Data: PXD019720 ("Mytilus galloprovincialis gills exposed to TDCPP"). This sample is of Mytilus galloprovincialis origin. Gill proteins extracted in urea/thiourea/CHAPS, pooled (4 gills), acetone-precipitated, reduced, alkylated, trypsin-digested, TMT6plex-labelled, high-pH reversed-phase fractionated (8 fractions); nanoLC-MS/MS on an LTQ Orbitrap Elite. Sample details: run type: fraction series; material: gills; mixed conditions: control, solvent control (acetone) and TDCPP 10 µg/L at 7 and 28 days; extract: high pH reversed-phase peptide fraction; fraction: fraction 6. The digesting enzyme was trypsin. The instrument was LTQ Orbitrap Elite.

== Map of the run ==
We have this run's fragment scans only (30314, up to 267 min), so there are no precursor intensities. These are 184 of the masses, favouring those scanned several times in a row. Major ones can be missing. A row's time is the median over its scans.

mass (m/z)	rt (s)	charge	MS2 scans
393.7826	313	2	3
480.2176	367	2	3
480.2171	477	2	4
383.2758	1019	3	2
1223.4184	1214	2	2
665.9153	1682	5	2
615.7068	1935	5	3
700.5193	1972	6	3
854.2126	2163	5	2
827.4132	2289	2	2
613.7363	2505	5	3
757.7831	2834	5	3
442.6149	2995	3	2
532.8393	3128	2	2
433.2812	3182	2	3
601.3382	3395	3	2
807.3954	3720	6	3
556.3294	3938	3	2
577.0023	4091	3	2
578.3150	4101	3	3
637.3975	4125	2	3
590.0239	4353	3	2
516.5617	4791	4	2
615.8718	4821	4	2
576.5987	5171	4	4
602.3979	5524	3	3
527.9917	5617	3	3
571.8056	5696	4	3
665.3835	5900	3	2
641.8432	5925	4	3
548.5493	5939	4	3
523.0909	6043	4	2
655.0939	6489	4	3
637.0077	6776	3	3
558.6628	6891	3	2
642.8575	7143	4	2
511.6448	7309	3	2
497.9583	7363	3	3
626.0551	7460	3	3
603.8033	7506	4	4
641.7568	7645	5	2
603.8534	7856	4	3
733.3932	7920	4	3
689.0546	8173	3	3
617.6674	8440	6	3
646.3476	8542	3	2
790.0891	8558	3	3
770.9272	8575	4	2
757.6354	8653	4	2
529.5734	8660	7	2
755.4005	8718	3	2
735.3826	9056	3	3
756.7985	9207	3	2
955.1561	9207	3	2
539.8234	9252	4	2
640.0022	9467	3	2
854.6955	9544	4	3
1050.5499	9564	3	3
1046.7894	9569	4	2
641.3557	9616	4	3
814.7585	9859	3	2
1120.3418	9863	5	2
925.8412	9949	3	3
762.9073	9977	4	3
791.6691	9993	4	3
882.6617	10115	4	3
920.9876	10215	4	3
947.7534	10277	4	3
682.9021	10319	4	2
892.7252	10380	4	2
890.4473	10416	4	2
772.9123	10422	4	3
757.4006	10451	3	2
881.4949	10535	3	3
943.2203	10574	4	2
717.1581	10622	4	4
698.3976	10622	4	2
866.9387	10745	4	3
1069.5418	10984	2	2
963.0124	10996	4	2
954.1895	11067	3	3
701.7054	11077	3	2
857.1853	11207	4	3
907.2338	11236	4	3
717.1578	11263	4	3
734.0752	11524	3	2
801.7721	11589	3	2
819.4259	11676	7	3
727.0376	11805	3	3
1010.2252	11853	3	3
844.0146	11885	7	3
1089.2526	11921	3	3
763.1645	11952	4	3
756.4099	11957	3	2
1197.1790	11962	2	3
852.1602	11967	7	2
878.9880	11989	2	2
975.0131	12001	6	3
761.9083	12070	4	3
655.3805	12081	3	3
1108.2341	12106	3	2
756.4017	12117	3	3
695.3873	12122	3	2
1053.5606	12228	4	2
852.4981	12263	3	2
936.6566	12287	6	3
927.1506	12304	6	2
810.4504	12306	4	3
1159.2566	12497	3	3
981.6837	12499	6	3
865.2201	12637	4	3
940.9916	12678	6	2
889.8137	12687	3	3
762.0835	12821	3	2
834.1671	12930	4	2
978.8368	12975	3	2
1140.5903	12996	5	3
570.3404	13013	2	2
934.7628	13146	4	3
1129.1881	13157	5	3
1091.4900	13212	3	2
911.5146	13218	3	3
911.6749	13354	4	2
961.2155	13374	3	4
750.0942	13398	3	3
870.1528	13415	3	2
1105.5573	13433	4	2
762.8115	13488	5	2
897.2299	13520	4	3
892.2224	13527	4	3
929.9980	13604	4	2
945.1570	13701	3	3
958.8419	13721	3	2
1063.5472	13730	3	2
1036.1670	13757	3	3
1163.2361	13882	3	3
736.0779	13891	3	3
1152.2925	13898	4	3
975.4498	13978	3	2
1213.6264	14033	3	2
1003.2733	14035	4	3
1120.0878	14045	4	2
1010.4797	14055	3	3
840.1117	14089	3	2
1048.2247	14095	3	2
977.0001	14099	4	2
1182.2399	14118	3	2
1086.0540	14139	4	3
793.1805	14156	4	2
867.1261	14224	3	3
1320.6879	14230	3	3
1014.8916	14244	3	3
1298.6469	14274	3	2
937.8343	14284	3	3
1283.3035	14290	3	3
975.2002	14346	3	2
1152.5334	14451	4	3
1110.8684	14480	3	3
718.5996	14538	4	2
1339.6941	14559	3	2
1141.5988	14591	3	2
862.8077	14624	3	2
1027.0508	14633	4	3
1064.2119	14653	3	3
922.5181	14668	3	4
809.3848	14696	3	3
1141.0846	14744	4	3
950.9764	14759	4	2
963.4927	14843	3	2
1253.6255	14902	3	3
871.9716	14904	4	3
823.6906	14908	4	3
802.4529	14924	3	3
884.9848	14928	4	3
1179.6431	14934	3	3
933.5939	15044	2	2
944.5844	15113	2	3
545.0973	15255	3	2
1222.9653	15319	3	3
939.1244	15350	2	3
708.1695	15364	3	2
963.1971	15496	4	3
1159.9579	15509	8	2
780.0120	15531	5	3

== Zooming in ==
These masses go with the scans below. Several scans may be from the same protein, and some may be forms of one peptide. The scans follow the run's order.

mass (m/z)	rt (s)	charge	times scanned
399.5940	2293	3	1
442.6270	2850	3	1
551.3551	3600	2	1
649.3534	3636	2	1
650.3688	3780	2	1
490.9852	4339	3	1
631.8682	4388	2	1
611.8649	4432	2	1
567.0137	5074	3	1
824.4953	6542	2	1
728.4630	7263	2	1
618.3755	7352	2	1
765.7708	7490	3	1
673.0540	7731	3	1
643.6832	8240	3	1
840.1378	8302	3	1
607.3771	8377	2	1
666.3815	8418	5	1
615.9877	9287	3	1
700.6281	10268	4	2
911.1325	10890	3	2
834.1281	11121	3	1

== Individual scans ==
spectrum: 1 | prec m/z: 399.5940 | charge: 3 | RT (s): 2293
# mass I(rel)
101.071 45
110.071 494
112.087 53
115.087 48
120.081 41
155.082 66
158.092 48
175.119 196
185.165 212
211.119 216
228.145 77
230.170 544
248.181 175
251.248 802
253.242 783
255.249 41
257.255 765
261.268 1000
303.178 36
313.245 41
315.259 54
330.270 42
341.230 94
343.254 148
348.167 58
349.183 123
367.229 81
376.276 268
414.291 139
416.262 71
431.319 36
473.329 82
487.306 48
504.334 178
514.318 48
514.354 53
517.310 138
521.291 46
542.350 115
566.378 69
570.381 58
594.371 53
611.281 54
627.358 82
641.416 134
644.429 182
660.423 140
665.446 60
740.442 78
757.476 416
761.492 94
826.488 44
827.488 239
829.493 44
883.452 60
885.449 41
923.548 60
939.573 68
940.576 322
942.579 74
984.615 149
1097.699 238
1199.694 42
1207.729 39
Peak annotations:
| m/z | ion |
|---|---|
| 376.276 | y1 +K(tmt) |
| 504.334 | y2 +Q |
| 660.423 | y4 +GV |
| 757.476 | y5 +P |
| 984.615 | y7 +AR |
| 1097.699 | y8 +L |
| 594.371 | b6 |
| 487.306 | y2-17 |
| 185.165 | a2 |
| 566.378 | a6 |
| 101.071 | imm Q |
| 112.087 | imm R-17 |
| 230.170 | whole tag |
What it could be:
1. VLARPGVQK(tmt), very high
Source protein: glutathione transferase (MGAL_10B017881, A0A8B6DSG8)

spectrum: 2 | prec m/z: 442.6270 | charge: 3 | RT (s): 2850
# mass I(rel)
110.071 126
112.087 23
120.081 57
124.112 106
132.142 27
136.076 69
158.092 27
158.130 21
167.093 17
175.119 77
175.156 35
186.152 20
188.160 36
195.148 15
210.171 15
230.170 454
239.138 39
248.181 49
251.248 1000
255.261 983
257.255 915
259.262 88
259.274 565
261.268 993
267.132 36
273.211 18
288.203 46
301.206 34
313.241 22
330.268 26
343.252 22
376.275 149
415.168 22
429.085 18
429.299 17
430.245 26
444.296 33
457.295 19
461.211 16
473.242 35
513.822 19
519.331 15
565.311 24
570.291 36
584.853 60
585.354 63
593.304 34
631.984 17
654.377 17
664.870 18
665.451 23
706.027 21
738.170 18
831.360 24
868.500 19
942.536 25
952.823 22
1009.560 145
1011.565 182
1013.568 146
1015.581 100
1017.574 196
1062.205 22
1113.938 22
Peak annotations: none made
What it could be: unassigned

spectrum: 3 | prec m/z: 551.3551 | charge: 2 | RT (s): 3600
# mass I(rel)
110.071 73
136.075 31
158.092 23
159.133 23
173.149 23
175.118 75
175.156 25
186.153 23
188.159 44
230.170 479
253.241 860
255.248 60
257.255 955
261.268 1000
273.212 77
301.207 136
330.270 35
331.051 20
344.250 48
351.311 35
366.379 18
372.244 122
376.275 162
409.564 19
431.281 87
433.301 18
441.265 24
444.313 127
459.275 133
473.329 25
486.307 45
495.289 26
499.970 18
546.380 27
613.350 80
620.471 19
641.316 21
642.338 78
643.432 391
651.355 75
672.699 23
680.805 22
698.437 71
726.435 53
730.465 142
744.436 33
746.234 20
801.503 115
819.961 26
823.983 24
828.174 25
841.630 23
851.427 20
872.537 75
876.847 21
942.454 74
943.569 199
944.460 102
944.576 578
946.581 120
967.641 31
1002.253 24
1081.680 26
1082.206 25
Peak annotations:
| m/z | ion |
|---|---|
| 376.275 | y1 +K(tmt) |
| 546.380 | y3 +GI |
| 643.432 | y4 +P |
| 730.465 | y5 +S |
| 801.503 | y6 +A |
| 301.207 | b1 +(tmt)-A |
| 372.244 | b2 +A |
| 459.275 | b3 +S |
| 613.350 | b5 +PG |
| 726.435 | b6 +I |
| 441.265 | b3-18 |
| 273.212 | a1 |
| 344.250 | a2 |
| 431.281 | a3 |
| 698.437 | a6 |
| 230.170 | whole tag |
What it could be:
1. (tmt)-AASPGIK(tmt), very high
Source protein: Laminin, alpha 1/2 (MGAL_10B063677, A0A8B6CWL8)

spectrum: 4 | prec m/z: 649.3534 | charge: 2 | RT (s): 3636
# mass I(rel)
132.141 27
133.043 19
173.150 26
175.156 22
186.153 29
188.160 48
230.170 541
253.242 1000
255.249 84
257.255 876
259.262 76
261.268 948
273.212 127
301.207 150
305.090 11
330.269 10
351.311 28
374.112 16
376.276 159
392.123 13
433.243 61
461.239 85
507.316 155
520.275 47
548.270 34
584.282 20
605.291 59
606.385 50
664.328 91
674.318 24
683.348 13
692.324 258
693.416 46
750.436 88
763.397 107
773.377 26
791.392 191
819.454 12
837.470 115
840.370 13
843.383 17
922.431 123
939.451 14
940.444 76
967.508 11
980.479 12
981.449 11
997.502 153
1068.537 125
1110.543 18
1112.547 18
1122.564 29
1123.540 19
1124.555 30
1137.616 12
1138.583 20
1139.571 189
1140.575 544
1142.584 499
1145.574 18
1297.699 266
Peak annotations:
| m/z | ion |
|---|---|
| 376.276 | y1 +K(tmt) |
| 507.316 | y2 +M |
| 606.385 | y3 +V |
| 693.416 | y4 +S |
| 750.436 | y5 +G |
| 837.470 | y6 +S |
| 997.502 | y7 +C(cam) |
| 301.207 | b1 +(tmt)-A |
| 461.239 | b2 +C(cam) |
| 548.270 | b3 +S |
| 605.291 | b4 +G |
| 692.324 | b5 +S |
| 791.392 | b6 +V |
| 922.431 | b7 +M |
| 819.454 | y6-18 |
| 980.479 | y7-17 |
| 674.318 | b5-18 |
| 773.377 | b6-18 |
| 273.212 | a1 |
| 433.243 | a2 |
| 520.275 | a3 |
| 664.328 | a5 |
| 763.397 | a6 |
| 1297.699 | prec |
| 305.090 | internal C(cam)SG |
| 392.123 | internal C(cam)SGS |
| 133.043 | imm C(cam) |
| 230.170 | whole tag |
What it could be:
1. (tmt)-AC(cam)SGSVMK(tmt), very high
Source protein: EGF-like domain-containing protein (MGAL_10B061078, A0A8B6FHI8)

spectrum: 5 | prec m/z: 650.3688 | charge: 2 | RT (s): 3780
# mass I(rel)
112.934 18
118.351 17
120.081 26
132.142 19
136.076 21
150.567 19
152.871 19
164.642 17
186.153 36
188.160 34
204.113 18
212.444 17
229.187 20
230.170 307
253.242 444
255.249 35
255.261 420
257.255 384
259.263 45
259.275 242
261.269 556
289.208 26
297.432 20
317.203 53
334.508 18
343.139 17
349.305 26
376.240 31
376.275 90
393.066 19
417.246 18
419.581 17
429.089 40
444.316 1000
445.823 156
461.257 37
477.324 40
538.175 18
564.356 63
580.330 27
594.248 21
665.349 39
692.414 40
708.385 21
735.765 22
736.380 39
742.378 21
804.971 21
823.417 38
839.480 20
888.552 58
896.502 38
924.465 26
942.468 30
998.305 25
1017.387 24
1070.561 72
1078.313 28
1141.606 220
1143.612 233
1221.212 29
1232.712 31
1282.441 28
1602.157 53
Peak annotations:
| m/z | ion |
|---|---|
| 376.275 | y1 +K(tmt) |
| 477.324 | y2 +T |
| 564.356 | y3 +S |
| 692.414 | y5 +GA |
| 839.480 | y6 +F |
| 896.502 | y7 +G |
| 317.203 | b1 +(tmt)-S |
| 461.257 | b3 +SG |
| 665.349 | b5 +FG |
| 736.380 | b6 +A |
| 823.417 | b7 +S |
| 924.465 | b8 +T |
| 289.208 | a1 |
| 376.240 | a2 |
| 708.385 | a6 |
| 120.081 | imm F |
| 230.170 | whole tag |
What it could be:
1. (tmt)-SSGFGASTK(tmt), high
Source protein: Tudor domain-containing protein 1/4/6/7 (MGAL_10B019695, A0A8B6FKG4)

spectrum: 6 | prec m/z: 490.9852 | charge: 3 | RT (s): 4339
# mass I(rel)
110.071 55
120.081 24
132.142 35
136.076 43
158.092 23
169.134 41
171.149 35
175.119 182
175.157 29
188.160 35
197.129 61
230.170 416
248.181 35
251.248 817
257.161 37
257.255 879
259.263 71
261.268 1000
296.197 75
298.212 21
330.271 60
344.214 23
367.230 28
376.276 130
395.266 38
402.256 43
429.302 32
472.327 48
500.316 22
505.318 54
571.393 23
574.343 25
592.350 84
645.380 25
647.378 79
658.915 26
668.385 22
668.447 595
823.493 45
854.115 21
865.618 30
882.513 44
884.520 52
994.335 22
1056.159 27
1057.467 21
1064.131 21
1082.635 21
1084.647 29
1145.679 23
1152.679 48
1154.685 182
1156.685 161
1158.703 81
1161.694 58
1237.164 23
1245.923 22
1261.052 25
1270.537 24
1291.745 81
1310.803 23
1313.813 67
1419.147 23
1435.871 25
Peak annotations:
| m/z | ion |
|---|---|
| 175.119 | y1 +R |
| 472.327 | y4 +VVV |
| 571.393 | y5 +V |
| 668.447 | y6 +P |
| 884.520 | y8 +TD |
| 402.256 | b3^2 +(tmt)-K(tmt)TD |
| 500.316 | b5^2 +PV |
| 158.092 | y1-17 |
| 257.161 | y2-17 |
| 230.170 | whole tag |
What it could be:
1. (tmt)-K(tmt)TDPVVVVR, very high
Source protein: Uncharacterized protein (MGAL_10B038345, A0A8B6E769)

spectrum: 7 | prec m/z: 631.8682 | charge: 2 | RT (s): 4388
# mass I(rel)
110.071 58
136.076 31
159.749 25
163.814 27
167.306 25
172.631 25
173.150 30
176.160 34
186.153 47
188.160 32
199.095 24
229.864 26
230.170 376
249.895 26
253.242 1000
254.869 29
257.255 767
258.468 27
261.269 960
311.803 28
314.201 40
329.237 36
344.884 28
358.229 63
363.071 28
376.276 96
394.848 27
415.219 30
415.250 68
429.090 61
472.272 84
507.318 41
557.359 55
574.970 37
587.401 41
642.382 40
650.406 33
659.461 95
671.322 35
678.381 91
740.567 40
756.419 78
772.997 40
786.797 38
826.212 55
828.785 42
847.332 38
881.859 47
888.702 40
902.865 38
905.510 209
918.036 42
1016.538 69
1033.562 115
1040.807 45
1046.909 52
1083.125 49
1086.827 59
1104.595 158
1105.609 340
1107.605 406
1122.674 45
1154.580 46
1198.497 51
Peak annotations:
| m/z | ion |
|---|---|
| 376.276 | y1 +K(tmt) |
| 507.318 | y2 +M |
| 678.381 | y4 +GN |
| 905.510 | y7 +GGL |
| 358.229 | b1 +(tmt)-Q |
| 415.250 | b2 +G |
| 472.272 | b3 +G |
| 642.382 | b5 +LG |
| 756.419 | b6 +N |
| 230.170 | whole tag |
What it could be:
1. (tmt)-QGGLGNMK(tmt), high
Source protein: thioredoxin-dependent peroxiredoxin (MGAL_10B024559, A0A8B6FK09)

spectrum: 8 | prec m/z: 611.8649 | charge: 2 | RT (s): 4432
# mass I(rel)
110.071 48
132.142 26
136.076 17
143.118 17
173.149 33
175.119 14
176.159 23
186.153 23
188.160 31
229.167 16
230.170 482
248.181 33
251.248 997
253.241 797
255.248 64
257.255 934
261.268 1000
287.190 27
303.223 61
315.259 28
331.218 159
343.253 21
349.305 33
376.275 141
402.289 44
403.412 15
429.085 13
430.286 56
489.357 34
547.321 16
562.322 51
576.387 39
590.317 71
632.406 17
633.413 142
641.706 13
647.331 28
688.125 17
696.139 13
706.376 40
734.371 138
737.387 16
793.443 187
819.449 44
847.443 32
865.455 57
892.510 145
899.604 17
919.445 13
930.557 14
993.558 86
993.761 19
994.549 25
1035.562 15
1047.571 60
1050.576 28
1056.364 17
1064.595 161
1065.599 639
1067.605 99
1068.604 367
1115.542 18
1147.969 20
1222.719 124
Peak annotations:
| m/z | ion |
|---|---|
| 376.275 | y1 +K(tmt) |
| 489.357 | y2 +L |
| 576.387 | y3 +S |
| 633.413 | y4 +G |
| 793.443 | y5 +C(cam) |
| 892.510 | y6 +V |
| 331.218 | b1 +(tmt)-T |
| 430.286 | b2 +V |
| 590.317 | b3 +C(cam) |
| 647.331 | b4 +G |
| 734.371 | b5 +S |
| 303.223 | a1 |
| 402.289 | a2 |
| 562.322 | a3 |
| 706.376 | a5 |
| 1222.719 | prec |
| 230.170 | whole tag |
What it could be:
1. (tmt)-TVC(cam)GSLK(tmt), very high
Source protein: Uncharacterized protein (MGAL_10B081186, A0A8B6FGX9)

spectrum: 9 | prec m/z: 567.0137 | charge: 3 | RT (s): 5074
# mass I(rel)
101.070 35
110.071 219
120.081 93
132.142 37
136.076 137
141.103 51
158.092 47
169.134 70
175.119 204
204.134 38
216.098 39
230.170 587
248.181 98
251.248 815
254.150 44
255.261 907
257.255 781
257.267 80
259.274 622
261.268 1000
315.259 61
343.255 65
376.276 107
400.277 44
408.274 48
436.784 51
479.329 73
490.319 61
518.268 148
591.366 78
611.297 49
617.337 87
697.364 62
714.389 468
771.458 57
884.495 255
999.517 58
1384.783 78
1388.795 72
Peak annotations:
| m/z | ion |
|---|---|
| 175.119 | y1 +R |
| 518.268 | y5 |
| 617.337 | y6 +V |
| 714.389 | y7 +P |
| 884.495 | y9 +GI |
| 999.517 | y10 +D |
| 343.255 | b1 +(tmt)-I |
| 408.274 | b3^2 +K(tmt)D |
| 436.784 | b4^2 +G |
| 158.092 | y1-17 |
| 697.364 | y7-17 |
| 315.259 | a1 |
| 101.070 | imm Q |
| 230.170 | whole tag |
What it could be:
1. (tmt)-IK(tmt)DGIPVGASQR, very high
Source protein: CD2-associated protein (MGAL_10B038429, A0A8B6DVJ3)

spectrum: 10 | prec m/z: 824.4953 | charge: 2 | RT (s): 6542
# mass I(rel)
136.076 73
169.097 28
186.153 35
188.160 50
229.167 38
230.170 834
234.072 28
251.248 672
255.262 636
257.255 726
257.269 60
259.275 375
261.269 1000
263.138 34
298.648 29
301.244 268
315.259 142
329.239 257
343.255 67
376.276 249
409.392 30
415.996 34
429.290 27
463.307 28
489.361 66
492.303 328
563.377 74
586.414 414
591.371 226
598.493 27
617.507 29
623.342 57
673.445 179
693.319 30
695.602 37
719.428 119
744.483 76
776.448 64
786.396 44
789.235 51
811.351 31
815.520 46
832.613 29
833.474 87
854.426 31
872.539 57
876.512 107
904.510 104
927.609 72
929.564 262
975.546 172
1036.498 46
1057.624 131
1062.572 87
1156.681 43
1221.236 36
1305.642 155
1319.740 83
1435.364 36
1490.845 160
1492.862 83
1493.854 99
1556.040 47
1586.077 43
Peak annotations:
| m/z | ion |
|---|---|
| 376.276 | y1 +K(tmt) |
| 489.361 | y2 +L |
| 586.414 | y3 +P |
| 673.445 | y4 +S |
| 744.483 | y5 +A |
| 815.520 | y6 +A |
| 872.539 | y7 +G |
| 929.564 | y8 +G |
| 1057.624 | y9 +Q |
| 1156.681 | y10 +V |
| 329.239 | b1 +(tmt)-V |
| 492.303 | b2 +Y |
| 591.371 | b3 +V |
| 719.428 | b4 +Q |
| 776.448 | b5 +G |
| 833.474 | b6 +G |
| 904.510 | b7 +A |
| 975.546 | b8 +A |
| 1062.572 | b9 +S |
| 301.244 | a1 |
| 563.377 | a3 |
| 876.512 | a7 |
| 136.076 | imm Y |
| 230.170 | whole tag |
What it could be:
1. (tmt)-VYVQGGAASPLK(tmt), very high
Source protein: Acetyl-CoA hydrolase (MGAL_10B032800, A0A8B6EXG2)

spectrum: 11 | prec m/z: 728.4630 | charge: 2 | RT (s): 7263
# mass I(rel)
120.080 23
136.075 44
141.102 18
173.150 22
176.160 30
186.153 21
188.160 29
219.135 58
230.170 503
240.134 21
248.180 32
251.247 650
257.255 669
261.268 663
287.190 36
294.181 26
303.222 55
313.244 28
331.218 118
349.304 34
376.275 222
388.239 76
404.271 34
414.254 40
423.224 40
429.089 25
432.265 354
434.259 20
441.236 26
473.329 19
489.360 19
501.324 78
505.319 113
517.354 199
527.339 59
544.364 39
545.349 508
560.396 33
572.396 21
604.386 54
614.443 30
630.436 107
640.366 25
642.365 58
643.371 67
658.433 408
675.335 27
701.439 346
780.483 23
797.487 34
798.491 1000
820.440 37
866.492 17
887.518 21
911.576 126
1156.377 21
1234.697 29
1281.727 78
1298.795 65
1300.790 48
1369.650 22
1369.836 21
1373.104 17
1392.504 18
Peak annotations:
| m/z | ion |
|---|---|
| 376.275 | y1 +K(tmt) |
| 505.319 | y2 +E |
| 604.386 | y3 +V |
| 701.439 | y4 +P |
| 798.491 | y5 +P |
| 911.576 | y6 +L |
| 331.218 | b1 +(tmt)-T |
| 432.265 | b2 +T |
| 545.349 | b3 +I |
| 658.433 | b4 +L |
| 780.483 | y5-18 |
| 414.254 | b2-18 |
| 527.339 | b3-18 |
| 303.222 | a1 |
| 404.271 | a2 |
| 517.354 | a3 |
| 630.436 | a4 |
| 294.181 | internal PPV |
| 423.224 | internal PPVE |
| 230.170 | whole tag |
What it could be:
1. (tmt)-TTILPPVEK(tmt), very high
Source protein: alanine transaminase (MGAL_10B083291, A0A8B6CBI6)

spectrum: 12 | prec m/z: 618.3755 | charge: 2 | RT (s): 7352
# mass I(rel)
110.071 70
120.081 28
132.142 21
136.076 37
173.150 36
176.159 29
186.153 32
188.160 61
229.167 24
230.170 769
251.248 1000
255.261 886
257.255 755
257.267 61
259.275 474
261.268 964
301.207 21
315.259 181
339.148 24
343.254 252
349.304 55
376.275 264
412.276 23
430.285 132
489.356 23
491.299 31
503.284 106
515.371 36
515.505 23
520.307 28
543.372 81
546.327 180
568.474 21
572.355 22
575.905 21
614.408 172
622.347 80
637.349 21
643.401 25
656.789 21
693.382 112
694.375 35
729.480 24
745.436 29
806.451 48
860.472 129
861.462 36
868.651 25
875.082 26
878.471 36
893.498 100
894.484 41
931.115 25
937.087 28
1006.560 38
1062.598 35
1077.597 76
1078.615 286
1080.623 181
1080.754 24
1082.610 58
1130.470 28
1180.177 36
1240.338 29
Peak annotations:
| m/z | ion |
|---|---|
| 376.275 | y1 +K(tmt) |
| 491.299 | y2 +D |
| 622.347 | y3 +M |
| 693.382 | y4 +A |
| 806.451 | y5 +L |
| 893.498 | y6 +S |
| 343.254 | b1 +(tmt)-L |
| 430.285 | b2 +S |
| 543.372 | b3 +L |
| 614.408 | b4 +A |
| 745.436 | b5 +M |
| 860.472 | b6 +D |
| 412.276 | b2-18 |
| 315.259 | a1 |
| 515.371 | a3 |
| 230.170 | whole tag |
What it could be:
1. (tmt)-LSLAMDK(tmt), very high
Source protein: Uncharacterized protein (MGAL_10B088631, A0A8B6DYA7)

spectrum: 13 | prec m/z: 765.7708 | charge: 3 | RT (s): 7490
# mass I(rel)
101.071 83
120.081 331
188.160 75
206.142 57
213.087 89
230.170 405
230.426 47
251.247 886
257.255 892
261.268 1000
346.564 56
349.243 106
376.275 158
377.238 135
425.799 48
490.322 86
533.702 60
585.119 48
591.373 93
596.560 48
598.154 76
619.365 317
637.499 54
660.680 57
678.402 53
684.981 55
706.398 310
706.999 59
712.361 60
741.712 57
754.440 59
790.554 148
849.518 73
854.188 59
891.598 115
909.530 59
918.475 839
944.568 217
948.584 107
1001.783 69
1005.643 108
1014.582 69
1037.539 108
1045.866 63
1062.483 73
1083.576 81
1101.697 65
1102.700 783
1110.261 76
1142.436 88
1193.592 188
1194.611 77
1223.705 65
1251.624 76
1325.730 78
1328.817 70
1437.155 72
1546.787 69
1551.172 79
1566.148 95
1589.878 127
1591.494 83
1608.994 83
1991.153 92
Peak annotations:
| m/z | ion |
|---|---|
| 376.275 | y1 +K(tmt) |
| 790.554 | y3 +GK(tmt) |
| 891.598 | y4 +T |
| 1005.643 | y5 +N |
| 1102.700 | y6 +P |
| 377.238 | b1 +(tmt)-F |
| 490.322 | b2 +L |
| 619.365 | b3 +E |
| 706.398 | b4 +S |
| 918.475 | b6 +PD |
| 1193.592 | b8 +FQ |
| 349.243 | a1 |
| 591.373 | a3 |
| 678.402 | a4 |
| 101.071 | imm Q |
| 120.081 | imm F |
| 230.170 | whole tag |
What it could be:
1. (tmt)-FLESPDFQPNTGK(tmt)K(tmt), very high
Source protein: Serine/threonine-protein phosphatase 2A regulatory subunit B (MGAL_10B068260, A0A8B6EUJ4)

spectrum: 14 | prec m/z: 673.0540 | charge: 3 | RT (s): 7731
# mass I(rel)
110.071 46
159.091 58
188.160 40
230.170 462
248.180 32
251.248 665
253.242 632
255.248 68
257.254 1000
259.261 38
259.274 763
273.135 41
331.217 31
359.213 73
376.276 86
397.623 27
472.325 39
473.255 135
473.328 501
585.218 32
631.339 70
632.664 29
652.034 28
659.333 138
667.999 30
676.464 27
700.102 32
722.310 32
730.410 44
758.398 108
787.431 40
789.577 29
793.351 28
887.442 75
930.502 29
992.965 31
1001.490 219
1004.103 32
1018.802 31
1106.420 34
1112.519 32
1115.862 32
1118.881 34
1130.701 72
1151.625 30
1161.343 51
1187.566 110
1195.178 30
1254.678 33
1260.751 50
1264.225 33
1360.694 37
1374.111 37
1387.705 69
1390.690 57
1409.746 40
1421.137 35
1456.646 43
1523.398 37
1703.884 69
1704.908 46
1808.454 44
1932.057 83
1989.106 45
Peak annotations:
| m/z | ion |
|---|---|
| 376.276 | y1 +K(tmt) |
| 473.328 | y2 +P |
| 1130.701 | y5 +NWK(tmt) |
| 359.213 | b1 +(tmt)-E |
| 473.255 | b2 +N |
| 659.333 | b3 +W |
| 758.398 | b4 +V |
| 887.442 | b5 +E |
| 1001.490 | b6 +N |
| 1187.566 | b7 +W |
| 331.217 | a1 |
| 631.339 | a3 |
| 730.410 | a4 |
| 787.431 | internal ENWK(tmt) |
| 159.091 | imm W |
| 230.170 | whole tag |
What it could be:
1. (tmt)-ENWVENWK(tmt)PK(tmt), very high
Source protein: glutathione transferase (MGAL_10B017881, A0A8B6DSG8)

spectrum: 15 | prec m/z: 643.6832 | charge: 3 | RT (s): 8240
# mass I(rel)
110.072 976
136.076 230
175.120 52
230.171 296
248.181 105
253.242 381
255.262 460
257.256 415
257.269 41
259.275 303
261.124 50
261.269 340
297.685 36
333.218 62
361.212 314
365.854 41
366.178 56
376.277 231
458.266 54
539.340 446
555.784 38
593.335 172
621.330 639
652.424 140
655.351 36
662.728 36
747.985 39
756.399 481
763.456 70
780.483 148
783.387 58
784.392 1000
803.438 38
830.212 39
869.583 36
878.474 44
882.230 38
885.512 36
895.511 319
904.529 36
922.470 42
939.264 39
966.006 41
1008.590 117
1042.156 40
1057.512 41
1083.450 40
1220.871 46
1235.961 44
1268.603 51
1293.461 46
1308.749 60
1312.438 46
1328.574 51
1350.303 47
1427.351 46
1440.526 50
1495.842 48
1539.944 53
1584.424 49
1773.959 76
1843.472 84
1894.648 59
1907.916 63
Peak annotations:
| m/z | ion |
|---|---|
| 376.277 | y1 +K(tmt) |
| 539.340 | y2 +Y |
| 652.424 | y3 +L |
| 780.483 | y4 +Q |
| 895.511 | y5 +D |
| 1008.590 | y6 +L |
| 361.212 | b1 +(tmt)-M |
| 458.266 | b2 +P |
| 621.330 | b3 +Y |
| 784.392 | b4 +Y |
| 763.456 | y4-17 |
| 333.218 | a1 |
| 593.335 | a3 |
| 756.399 | a4 |
| 261.124 | internal PY |
| 366.178 | internal HLD |
| 110.072 | imm H |
| 136.076 | imm Y |
| 230.171 | whole tag |
What it could be:
1. (tmt)-MPYYHLDQLYK(tmt), very high
Source protein: Uncharacterized protein (MGAL_10B001637, A0A8B6CB58)

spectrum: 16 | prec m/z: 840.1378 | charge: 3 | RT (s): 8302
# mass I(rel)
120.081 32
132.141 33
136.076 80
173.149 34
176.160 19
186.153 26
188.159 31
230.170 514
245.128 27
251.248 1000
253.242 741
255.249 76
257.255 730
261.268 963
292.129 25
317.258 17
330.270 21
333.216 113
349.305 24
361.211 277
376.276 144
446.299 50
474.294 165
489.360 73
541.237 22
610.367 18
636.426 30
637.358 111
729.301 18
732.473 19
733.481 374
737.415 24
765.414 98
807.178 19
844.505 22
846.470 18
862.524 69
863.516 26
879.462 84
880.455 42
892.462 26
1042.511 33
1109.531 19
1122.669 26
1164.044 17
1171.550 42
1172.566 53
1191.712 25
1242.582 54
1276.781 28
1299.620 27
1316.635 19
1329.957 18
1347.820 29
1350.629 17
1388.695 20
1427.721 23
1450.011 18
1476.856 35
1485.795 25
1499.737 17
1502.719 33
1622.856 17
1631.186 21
Peak annotations:
| m/z | ion |
|---|---|
| 376.276 | y1 +K(tmt) |
| 489.360 | y2 +I |
| 636.426 | y3 +F |
| 733.481 | y4 +P |
| 862.524 | y5 +E |
| 1276.781 | y7 +GK(tmt) |
| 1347.820 | y8 +A |
| 1476.856 | y9 +E |
| 361.211 | b1 +(tmt)-M |
| 474.294 | b2 +I |
| 637.358 | b3 +Y |
| 765.414 | b4 +Q |
| 879.462 | b5 +N |
| 1042.511 | b6 +Y |
| 1171.550 | b7 +E |
| 1242.582 | b8 +A |
| 1299.620 | b9 +G |
| 844.505 | y5-18 |
| 333.216 | a1 |
| 446.299 | a2 |
| 737.415 | a4 |
| 120.081 | imm F |
| 136.076 | imm Y |
| 230.170 | whole tag |
What it could be:
1. (tmt)-MIYQNYEAGK(tmt)EPFIK(tmt), very high
Source protein: glutathione transferase (MGAL_10B017881, A0A8B6DSG8)

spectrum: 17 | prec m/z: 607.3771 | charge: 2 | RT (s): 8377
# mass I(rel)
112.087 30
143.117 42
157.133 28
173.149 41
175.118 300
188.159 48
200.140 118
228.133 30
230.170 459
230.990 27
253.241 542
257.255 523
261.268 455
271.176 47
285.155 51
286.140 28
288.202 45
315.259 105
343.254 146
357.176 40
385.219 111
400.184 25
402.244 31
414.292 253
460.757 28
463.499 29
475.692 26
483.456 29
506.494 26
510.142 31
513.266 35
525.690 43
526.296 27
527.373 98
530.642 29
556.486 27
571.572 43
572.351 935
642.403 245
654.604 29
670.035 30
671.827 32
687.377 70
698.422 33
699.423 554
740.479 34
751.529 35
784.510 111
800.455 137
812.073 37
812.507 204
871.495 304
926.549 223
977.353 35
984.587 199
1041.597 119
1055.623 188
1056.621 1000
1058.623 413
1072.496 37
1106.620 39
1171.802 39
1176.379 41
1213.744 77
Peak annotations:
| m/z | ion |
|---|---|
| 175.118 | y1 +R |
| 288.202 | y2 +I |
| 402.244 | y3 +N |
| 687.377 | y6 +GEV |
| 800.455 | y7 +L |
| 871.495 | y8 +A |
| 343.254 | b1 +(tmt)-L |
| 414.292 | b2 +A |
| 527.373 | b3 +L |
| 812.507 | b6 +GEV |
| 926.549 | b7 +N |
| 271.176 | y2-17 |
| 385.219 | y3-17 |
| 315.259 | a1 |
| 784.510 | a6 |
| 1213.744 | prec |
| 286.140 | internal GEV |
| 400.184 | internal GEVN |
| 112.087 | imm R-17 |
| 230.170 | whole tag |
What it could be:
1. (tmt)-LALGEVNIR, moderate
Source protein: Spatacsin (MGAL_10B019745, A0A8B6C0L9), if the peptide is right

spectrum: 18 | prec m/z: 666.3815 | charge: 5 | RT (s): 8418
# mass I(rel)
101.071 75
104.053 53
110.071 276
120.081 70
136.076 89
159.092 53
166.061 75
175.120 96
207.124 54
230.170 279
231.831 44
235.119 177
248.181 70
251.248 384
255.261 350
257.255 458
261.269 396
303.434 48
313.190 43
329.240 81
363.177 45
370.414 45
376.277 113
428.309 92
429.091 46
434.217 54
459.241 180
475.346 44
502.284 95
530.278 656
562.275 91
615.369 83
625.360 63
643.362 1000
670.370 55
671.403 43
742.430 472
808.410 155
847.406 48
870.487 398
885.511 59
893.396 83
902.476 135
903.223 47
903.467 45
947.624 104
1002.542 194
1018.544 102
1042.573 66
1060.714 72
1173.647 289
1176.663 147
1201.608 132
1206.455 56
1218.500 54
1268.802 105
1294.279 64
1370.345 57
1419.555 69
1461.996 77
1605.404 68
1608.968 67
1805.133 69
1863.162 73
Peak annotations:
| m/z | ion |
|---|---|
| 376.277 | y1 +K(tmt) |
| 475.346 | y2 +V |
| 947.624 | y4 +DK(tmt) |
| 1060.714 | y5 +L |
| 1268.802 | y7 +AH |
| 459.241 | b2 +(tmt)-DN |
| 530.278 | b3 +A |
| 643.362 | b4 +L |
| 742.430 | b5 +V |
| 870.487 | b6 +Q |
| 1201.608 | b9 +MAE |
| 502.284 | a3 |
| 615.369 | a4 |
| 207.124 | internal PH-28 |
| 235.119 | internal PH |
| 313.190 | internal AQL |
| 363.177 | internal PHQ |
| 434.217 | internal PHQA |
| 562.275 | internal PHQAQ |
| 101.071 | imm Q |
| 104.053 | imm M |
| 110.071 | imm H |
| 230.170 | whole tag |
What it could be:
1. (tmt)-DNALVQMAEPHQAQLAIAHLDK(tmt)VK(tmt), high
Source protein: Polypyrimidine tract-binding protein 1 (MGAL_10B090586, A0A8B6BKT4)

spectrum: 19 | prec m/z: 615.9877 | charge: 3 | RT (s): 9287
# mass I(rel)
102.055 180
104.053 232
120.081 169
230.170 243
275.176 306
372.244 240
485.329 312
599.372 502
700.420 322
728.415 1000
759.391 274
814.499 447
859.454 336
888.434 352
Peak annotations:
| m/z | ion |
|---|---|
| 759.391 | y6 |
| 888.434 | y7 +E |
| 372.244 | b2 +(tmt)-AA |
| 485.329 | b3 +L |
| 599.372 | b4 +N |
| 728.415 | b5 +E |
| 859.454 | b6 +M |
| 700.420 | a5 |
| 102.055 | imm E |
| 104.053 | imm M |
| 120.081 | imm F |
| 230.170 | whole tag |
What it could be:
1. (tmt)-AALNEMVEFVSHNR, very high
Source protein: Serine/threonine-protein phosphatase 2A regulatory subunit B (MGAL_10B068260, A0A8B6EUJ4)

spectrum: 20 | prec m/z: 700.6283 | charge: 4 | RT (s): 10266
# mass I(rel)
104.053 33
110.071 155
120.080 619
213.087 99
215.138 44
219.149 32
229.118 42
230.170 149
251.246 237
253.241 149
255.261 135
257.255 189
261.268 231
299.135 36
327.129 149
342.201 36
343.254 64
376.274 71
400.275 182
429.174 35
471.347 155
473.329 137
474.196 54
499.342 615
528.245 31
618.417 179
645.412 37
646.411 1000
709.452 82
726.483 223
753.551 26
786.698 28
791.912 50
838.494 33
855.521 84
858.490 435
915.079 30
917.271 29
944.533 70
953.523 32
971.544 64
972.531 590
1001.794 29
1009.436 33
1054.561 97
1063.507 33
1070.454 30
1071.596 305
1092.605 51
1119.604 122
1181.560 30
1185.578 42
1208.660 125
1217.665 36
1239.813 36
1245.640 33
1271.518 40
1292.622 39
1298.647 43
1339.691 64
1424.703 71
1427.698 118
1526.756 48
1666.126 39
Peak annotations:
| m/z | ion |
|---|---|
| 376.274 | y1 +K(tmt) |
| 473.329 | y2 +P |
| 726.483 | y4 +PR |
| 855.521 | y5 +E |
| 1071.596 | y7 +TD |
| 1208.660 | y8 +H |
| 1339.691 | y9 +M |
| 343.254 | b1 +(tmt)-I |
| 400.275 | b2 +G |
| 499.342 | b3 +V |
| 646.411 | b4 +F |
| 858.490 | b6 +PD |
| 972.531 | b7 +N |
| 1119.604 | b8 +F |
| 709.452 | y4-17 |
| 838.494 | y5-17 |
| 953.523 | y6-17 |
| 1054.561 | y7-17 |
| 471.347 | a3 |
| 618.417 | a4 |
| 944.533 | a7 |
| 213.087 | internal PD |
| 229.118 | internal VE |
| 327.129 | internal PDN |
| 342.201 | internal VEL |
| 474.196 | internal FPDN |
| 104.053 | imm M |
| 110.071 | imm H |
| 120.080 | imm F |
| 230.170 | whole tag |
What it could be:
1. (tmt)-IGVFPDNFVELMHTDEPRPK(tmt), very high
Source protein: CD2-associated protein (MGAL_10B038429, A0A8B6DVJ3)

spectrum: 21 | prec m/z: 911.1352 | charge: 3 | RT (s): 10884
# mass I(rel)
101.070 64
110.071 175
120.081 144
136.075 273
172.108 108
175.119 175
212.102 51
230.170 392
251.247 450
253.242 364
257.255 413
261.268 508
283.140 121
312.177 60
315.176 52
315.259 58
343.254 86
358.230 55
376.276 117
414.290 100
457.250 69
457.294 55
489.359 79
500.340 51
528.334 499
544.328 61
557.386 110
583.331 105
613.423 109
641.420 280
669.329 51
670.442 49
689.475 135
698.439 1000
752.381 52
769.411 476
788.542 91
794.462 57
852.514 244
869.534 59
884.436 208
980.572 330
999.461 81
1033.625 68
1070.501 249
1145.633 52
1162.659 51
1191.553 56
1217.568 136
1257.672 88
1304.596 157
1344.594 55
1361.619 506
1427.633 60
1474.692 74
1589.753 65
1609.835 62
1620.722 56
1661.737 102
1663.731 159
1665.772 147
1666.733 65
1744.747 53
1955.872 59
Peak annotations:
| m/z | ion |
|---|---|
| 175.119 | y1 +R |
| 312.177 | y2 +H |
| 583.331 | y5 +GTI |
| 769.411 | y6 +W |
| 884.436 | y7 +D |
| 999.461 | y8 +D |
| 1070.501 | y9 +A |
| 1217.568 | y10 +F |
| 1304.596 | y11 +S |
| 1361.619 | y12 +G |
| 1474.692 | y13 +L |
| 343.254 | b1 +(tmt)-L |
| 414.290 | b2 +A |
| 528.334 | b3 +N |
| 641.420 | b4 +L |
| 698.439 | b5 +G |
| 852.514 | b7 +PG |
| 980.572 | b8 +Q |
| 1257.672 | b10 +YN |
| 752.381 | y6-17 |
| 1344.594 | y12-17 |
| 315.259 | a1 |
| 500.340 | a3 |
| 613.423 | a4 |
| 670.442 | a5 |
| 212.102 | internal GPG |
| 283.140 | internal PGQ |
| 101.070 | imm Q |
| 110.071 | imm H |
| 120.081 | imm F |
| 136.075 | imm Y |
| 230.170 | whole tag |
What it could be:
1. (tmt)-LANLGPGQYNLGSFADDWGTIHR, very high
Source protein: Uncharacterized protein (MGAL_10B088631, A0A8B6DYA7)

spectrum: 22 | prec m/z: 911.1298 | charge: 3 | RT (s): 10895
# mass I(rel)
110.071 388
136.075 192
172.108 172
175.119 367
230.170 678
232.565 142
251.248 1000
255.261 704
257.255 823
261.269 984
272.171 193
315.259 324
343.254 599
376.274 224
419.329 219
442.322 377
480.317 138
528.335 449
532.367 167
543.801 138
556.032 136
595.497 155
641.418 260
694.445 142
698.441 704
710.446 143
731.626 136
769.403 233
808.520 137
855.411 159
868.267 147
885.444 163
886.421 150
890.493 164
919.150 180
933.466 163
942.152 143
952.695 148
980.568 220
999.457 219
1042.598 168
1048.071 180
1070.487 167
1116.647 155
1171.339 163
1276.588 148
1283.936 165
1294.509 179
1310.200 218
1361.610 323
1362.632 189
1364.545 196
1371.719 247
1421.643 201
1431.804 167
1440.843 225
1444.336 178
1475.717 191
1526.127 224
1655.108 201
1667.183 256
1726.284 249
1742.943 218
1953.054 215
The same precursor as scan 21 and at about the same time. Recurring here: scan 21's b4, b5, b8, y1, y6, y8, y9 and y12.
Peak annotations:
| m/z | ion |
|---|---|
| 175.119 | y1 +R |
| 769.403 | y6 |
| 999.457 | y8 +DD |
| 1070.487 | y9 +A |
| 1361.610 | y12 +GSF |
| 343.254 | b1 +(tmt)-L |
| 528.335 | b3 +AN |
| 641.418 | b4 +L |
| 698.441 | b5 +G |
| 980.568 | b8 +PGQ |
| 315.259 | a1 |
| 110.071 | imm H |
| 136.075 | imm Y |
| 230.170 | whole tag |
What it could be:
1. (tmt)-LANLGPGQYNLGSFADDWGTIHR, high
Source protein: Uncharacterized protein (MGAL_10B088631, A0A8B6DYA7)

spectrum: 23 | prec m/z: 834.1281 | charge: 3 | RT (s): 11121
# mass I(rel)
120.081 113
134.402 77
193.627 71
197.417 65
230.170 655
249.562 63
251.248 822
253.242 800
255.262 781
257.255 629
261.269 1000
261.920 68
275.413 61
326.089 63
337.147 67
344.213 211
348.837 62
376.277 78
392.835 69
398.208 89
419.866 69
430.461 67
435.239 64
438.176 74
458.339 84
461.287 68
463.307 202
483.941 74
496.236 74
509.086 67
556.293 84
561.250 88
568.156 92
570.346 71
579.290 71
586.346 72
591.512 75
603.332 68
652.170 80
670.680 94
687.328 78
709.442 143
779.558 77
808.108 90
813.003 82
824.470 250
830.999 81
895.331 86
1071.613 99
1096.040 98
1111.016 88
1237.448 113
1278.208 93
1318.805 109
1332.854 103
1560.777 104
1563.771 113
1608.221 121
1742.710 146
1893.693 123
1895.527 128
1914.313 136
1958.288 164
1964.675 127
Peak annotations:
| m/z | ion |
|---|---|
| 376.277 | y1 +K(tmt) |
| 463.307 | y2 +S |
| 709.442 | y4 +FV |
| 824.470 | y5 +D |
| 344.213 | b1 +(tmt)-N |
| 556.293 | b3 +PD |
| 120.081 | imm F |
| 230.170 | whole tag |
What it could be:
1. (tmt)-NPDK(tmt)WSTEFIDFVSK(tmt), high
Source protein: non-specific serine/threonine protein kinase (MGAL_10B033857, A0A8B6EM96)

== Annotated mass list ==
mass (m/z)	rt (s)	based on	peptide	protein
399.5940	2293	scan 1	VLARPGVQK(tmt)	glutathione transferase (A0A8B6DSG8)
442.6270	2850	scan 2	unknown	-
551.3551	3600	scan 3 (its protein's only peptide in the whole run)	(tmt)-AASPGIK(tmt)	Laminin, alpha 1/2 (A0A8B6CWL8) (rests on one peptide)
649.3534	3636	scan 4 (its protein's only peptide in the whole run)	(tmt)-AC(cam)SGSVMK(tmt)	EGF-like domain-containing protein (A0A8B6FHI8) (rests on one peptide)
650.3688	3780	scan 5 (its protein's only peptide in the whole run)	(tmt)-SSGFGASTK(tmt)	Tudor domain-containing protein 1/4/6/7 (A0A8B6FKG4) (rests on one peptide)
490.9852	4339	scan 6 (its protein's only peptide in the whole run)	(tmt)-K(tmt)TDPVVVVR	Uncharacterized protein (A0A8B6E769) (rests on one peptide)
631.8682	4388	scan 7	(tmt)-QGGLGNMK(tmt)	thioredoxin-dependent peroxiredoxin (A0A8B6FK09)
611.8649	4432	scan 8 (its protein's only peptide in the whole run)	(tmt)-TVC(cam)GSLK(tmt)	Uncharacterized protein (A0A8B6FGX9) (rests on one peptide)
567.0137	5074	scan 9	(tmt)-IK(tmt)DGIPVGASQR	CD2-associated protein (A0A8B6DVJ3)
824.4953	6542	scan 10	(tmt)-VYVQGGAASPLK(tmt)	Acetyl-CoA hydrolase (A0A8B6EXG2)
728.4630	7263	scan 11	(tmt)-TTILPPVEK(tmt)	alanine transaminase (A0A8B6CBI6)
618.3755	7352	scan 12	(tmt)-LSLAMDK(tmt)	Uncharacterized protein (A0A8B6DYA7)
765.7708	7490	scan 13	(tmt)-FLESPDFQPNTGK(tmt)K(tmt)	Serine/threonine-protein phosphatase 2A regulatory subunit B (A0A8B6EUJ4)
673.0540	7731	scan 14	(tmt)-ENWVENWK(tmt)PK(tmt)	glutathione transferase (A0A8B6DSG8)
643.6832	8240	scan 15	(tmt)-MPYYHLDQLYK(tmt)	Uncharacterized protein (A0A8B6CB58)
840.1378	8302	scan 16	(tmt)-MIYQNYEAGK(tmt)EPFIK(tmt)	glutathione transferase (A0A8B6DSG8)
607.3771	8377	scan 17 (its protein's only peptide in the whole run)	(tmt)-LALGEVNIR (uncertain)	Spatacsin (A0A8B6C0L9), if the peptide is right (rests on one peptide)
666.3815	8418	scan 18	(tmt)-DNALVQMAEPHQAQLAIAHLDK(tmt)VK(tmt)	Polypyrimidine tract-binding protein 1 (A0A8B6BKT4)
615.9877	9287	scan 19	(tmt)-AALNEMVEFVSHNR	Serine/threonine-protein phosphatase 2A regulatory subunit B (A0A8B6EUJ4)
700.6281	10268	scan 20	(tmt)-IGVFPDNFVELMHTDEPRPK(tmt)	CD2-associated protein (A0A8B6DVJ3)
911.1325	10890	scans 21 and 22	(tmt)-LANLGPGQYNLGSFADDWGTIHR	Uncharacterized protein (A0A8B6DYA7)
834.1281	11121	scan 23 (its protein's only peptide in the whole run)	(tmt)-NPDK(tmt)WSTEFIDFVSK(tmt)	non-specific serine/threonine protein kinase (A0A8B6EM96) (rests on one peptide)

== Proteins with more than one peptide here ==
- Scans 1, 14 and 16: 3 peptides of glutathione transferase (MGAL_10B017881, A0A8B6DSG8). These scans cover residues 36-45, 106-120 and 180-188 of its 206 residues.
- Scans 9 and 20: 2 peptides of CD2-associated protein (MGAL_10B038429, A0A8B6DVJ3). These scans cover residues 1005-1016 and 1206-1225 of its 1492 residues.
- Scans 12, 21 and 22: 2 peptides of Uncharacterized protein (MGAL_10B088631, A0A8B6DYA7). These scans cover residues 240-262 and 370-376 of its 429 residues.
- Scans 13 and 19: 2 peptides of Serine/threonine-protein phosphatase 2A regulatory subunit B (MGAL_10B068260, A0A8B6EUJ4). These scans cover residues 402-415 and 475-488 of its 632 residues.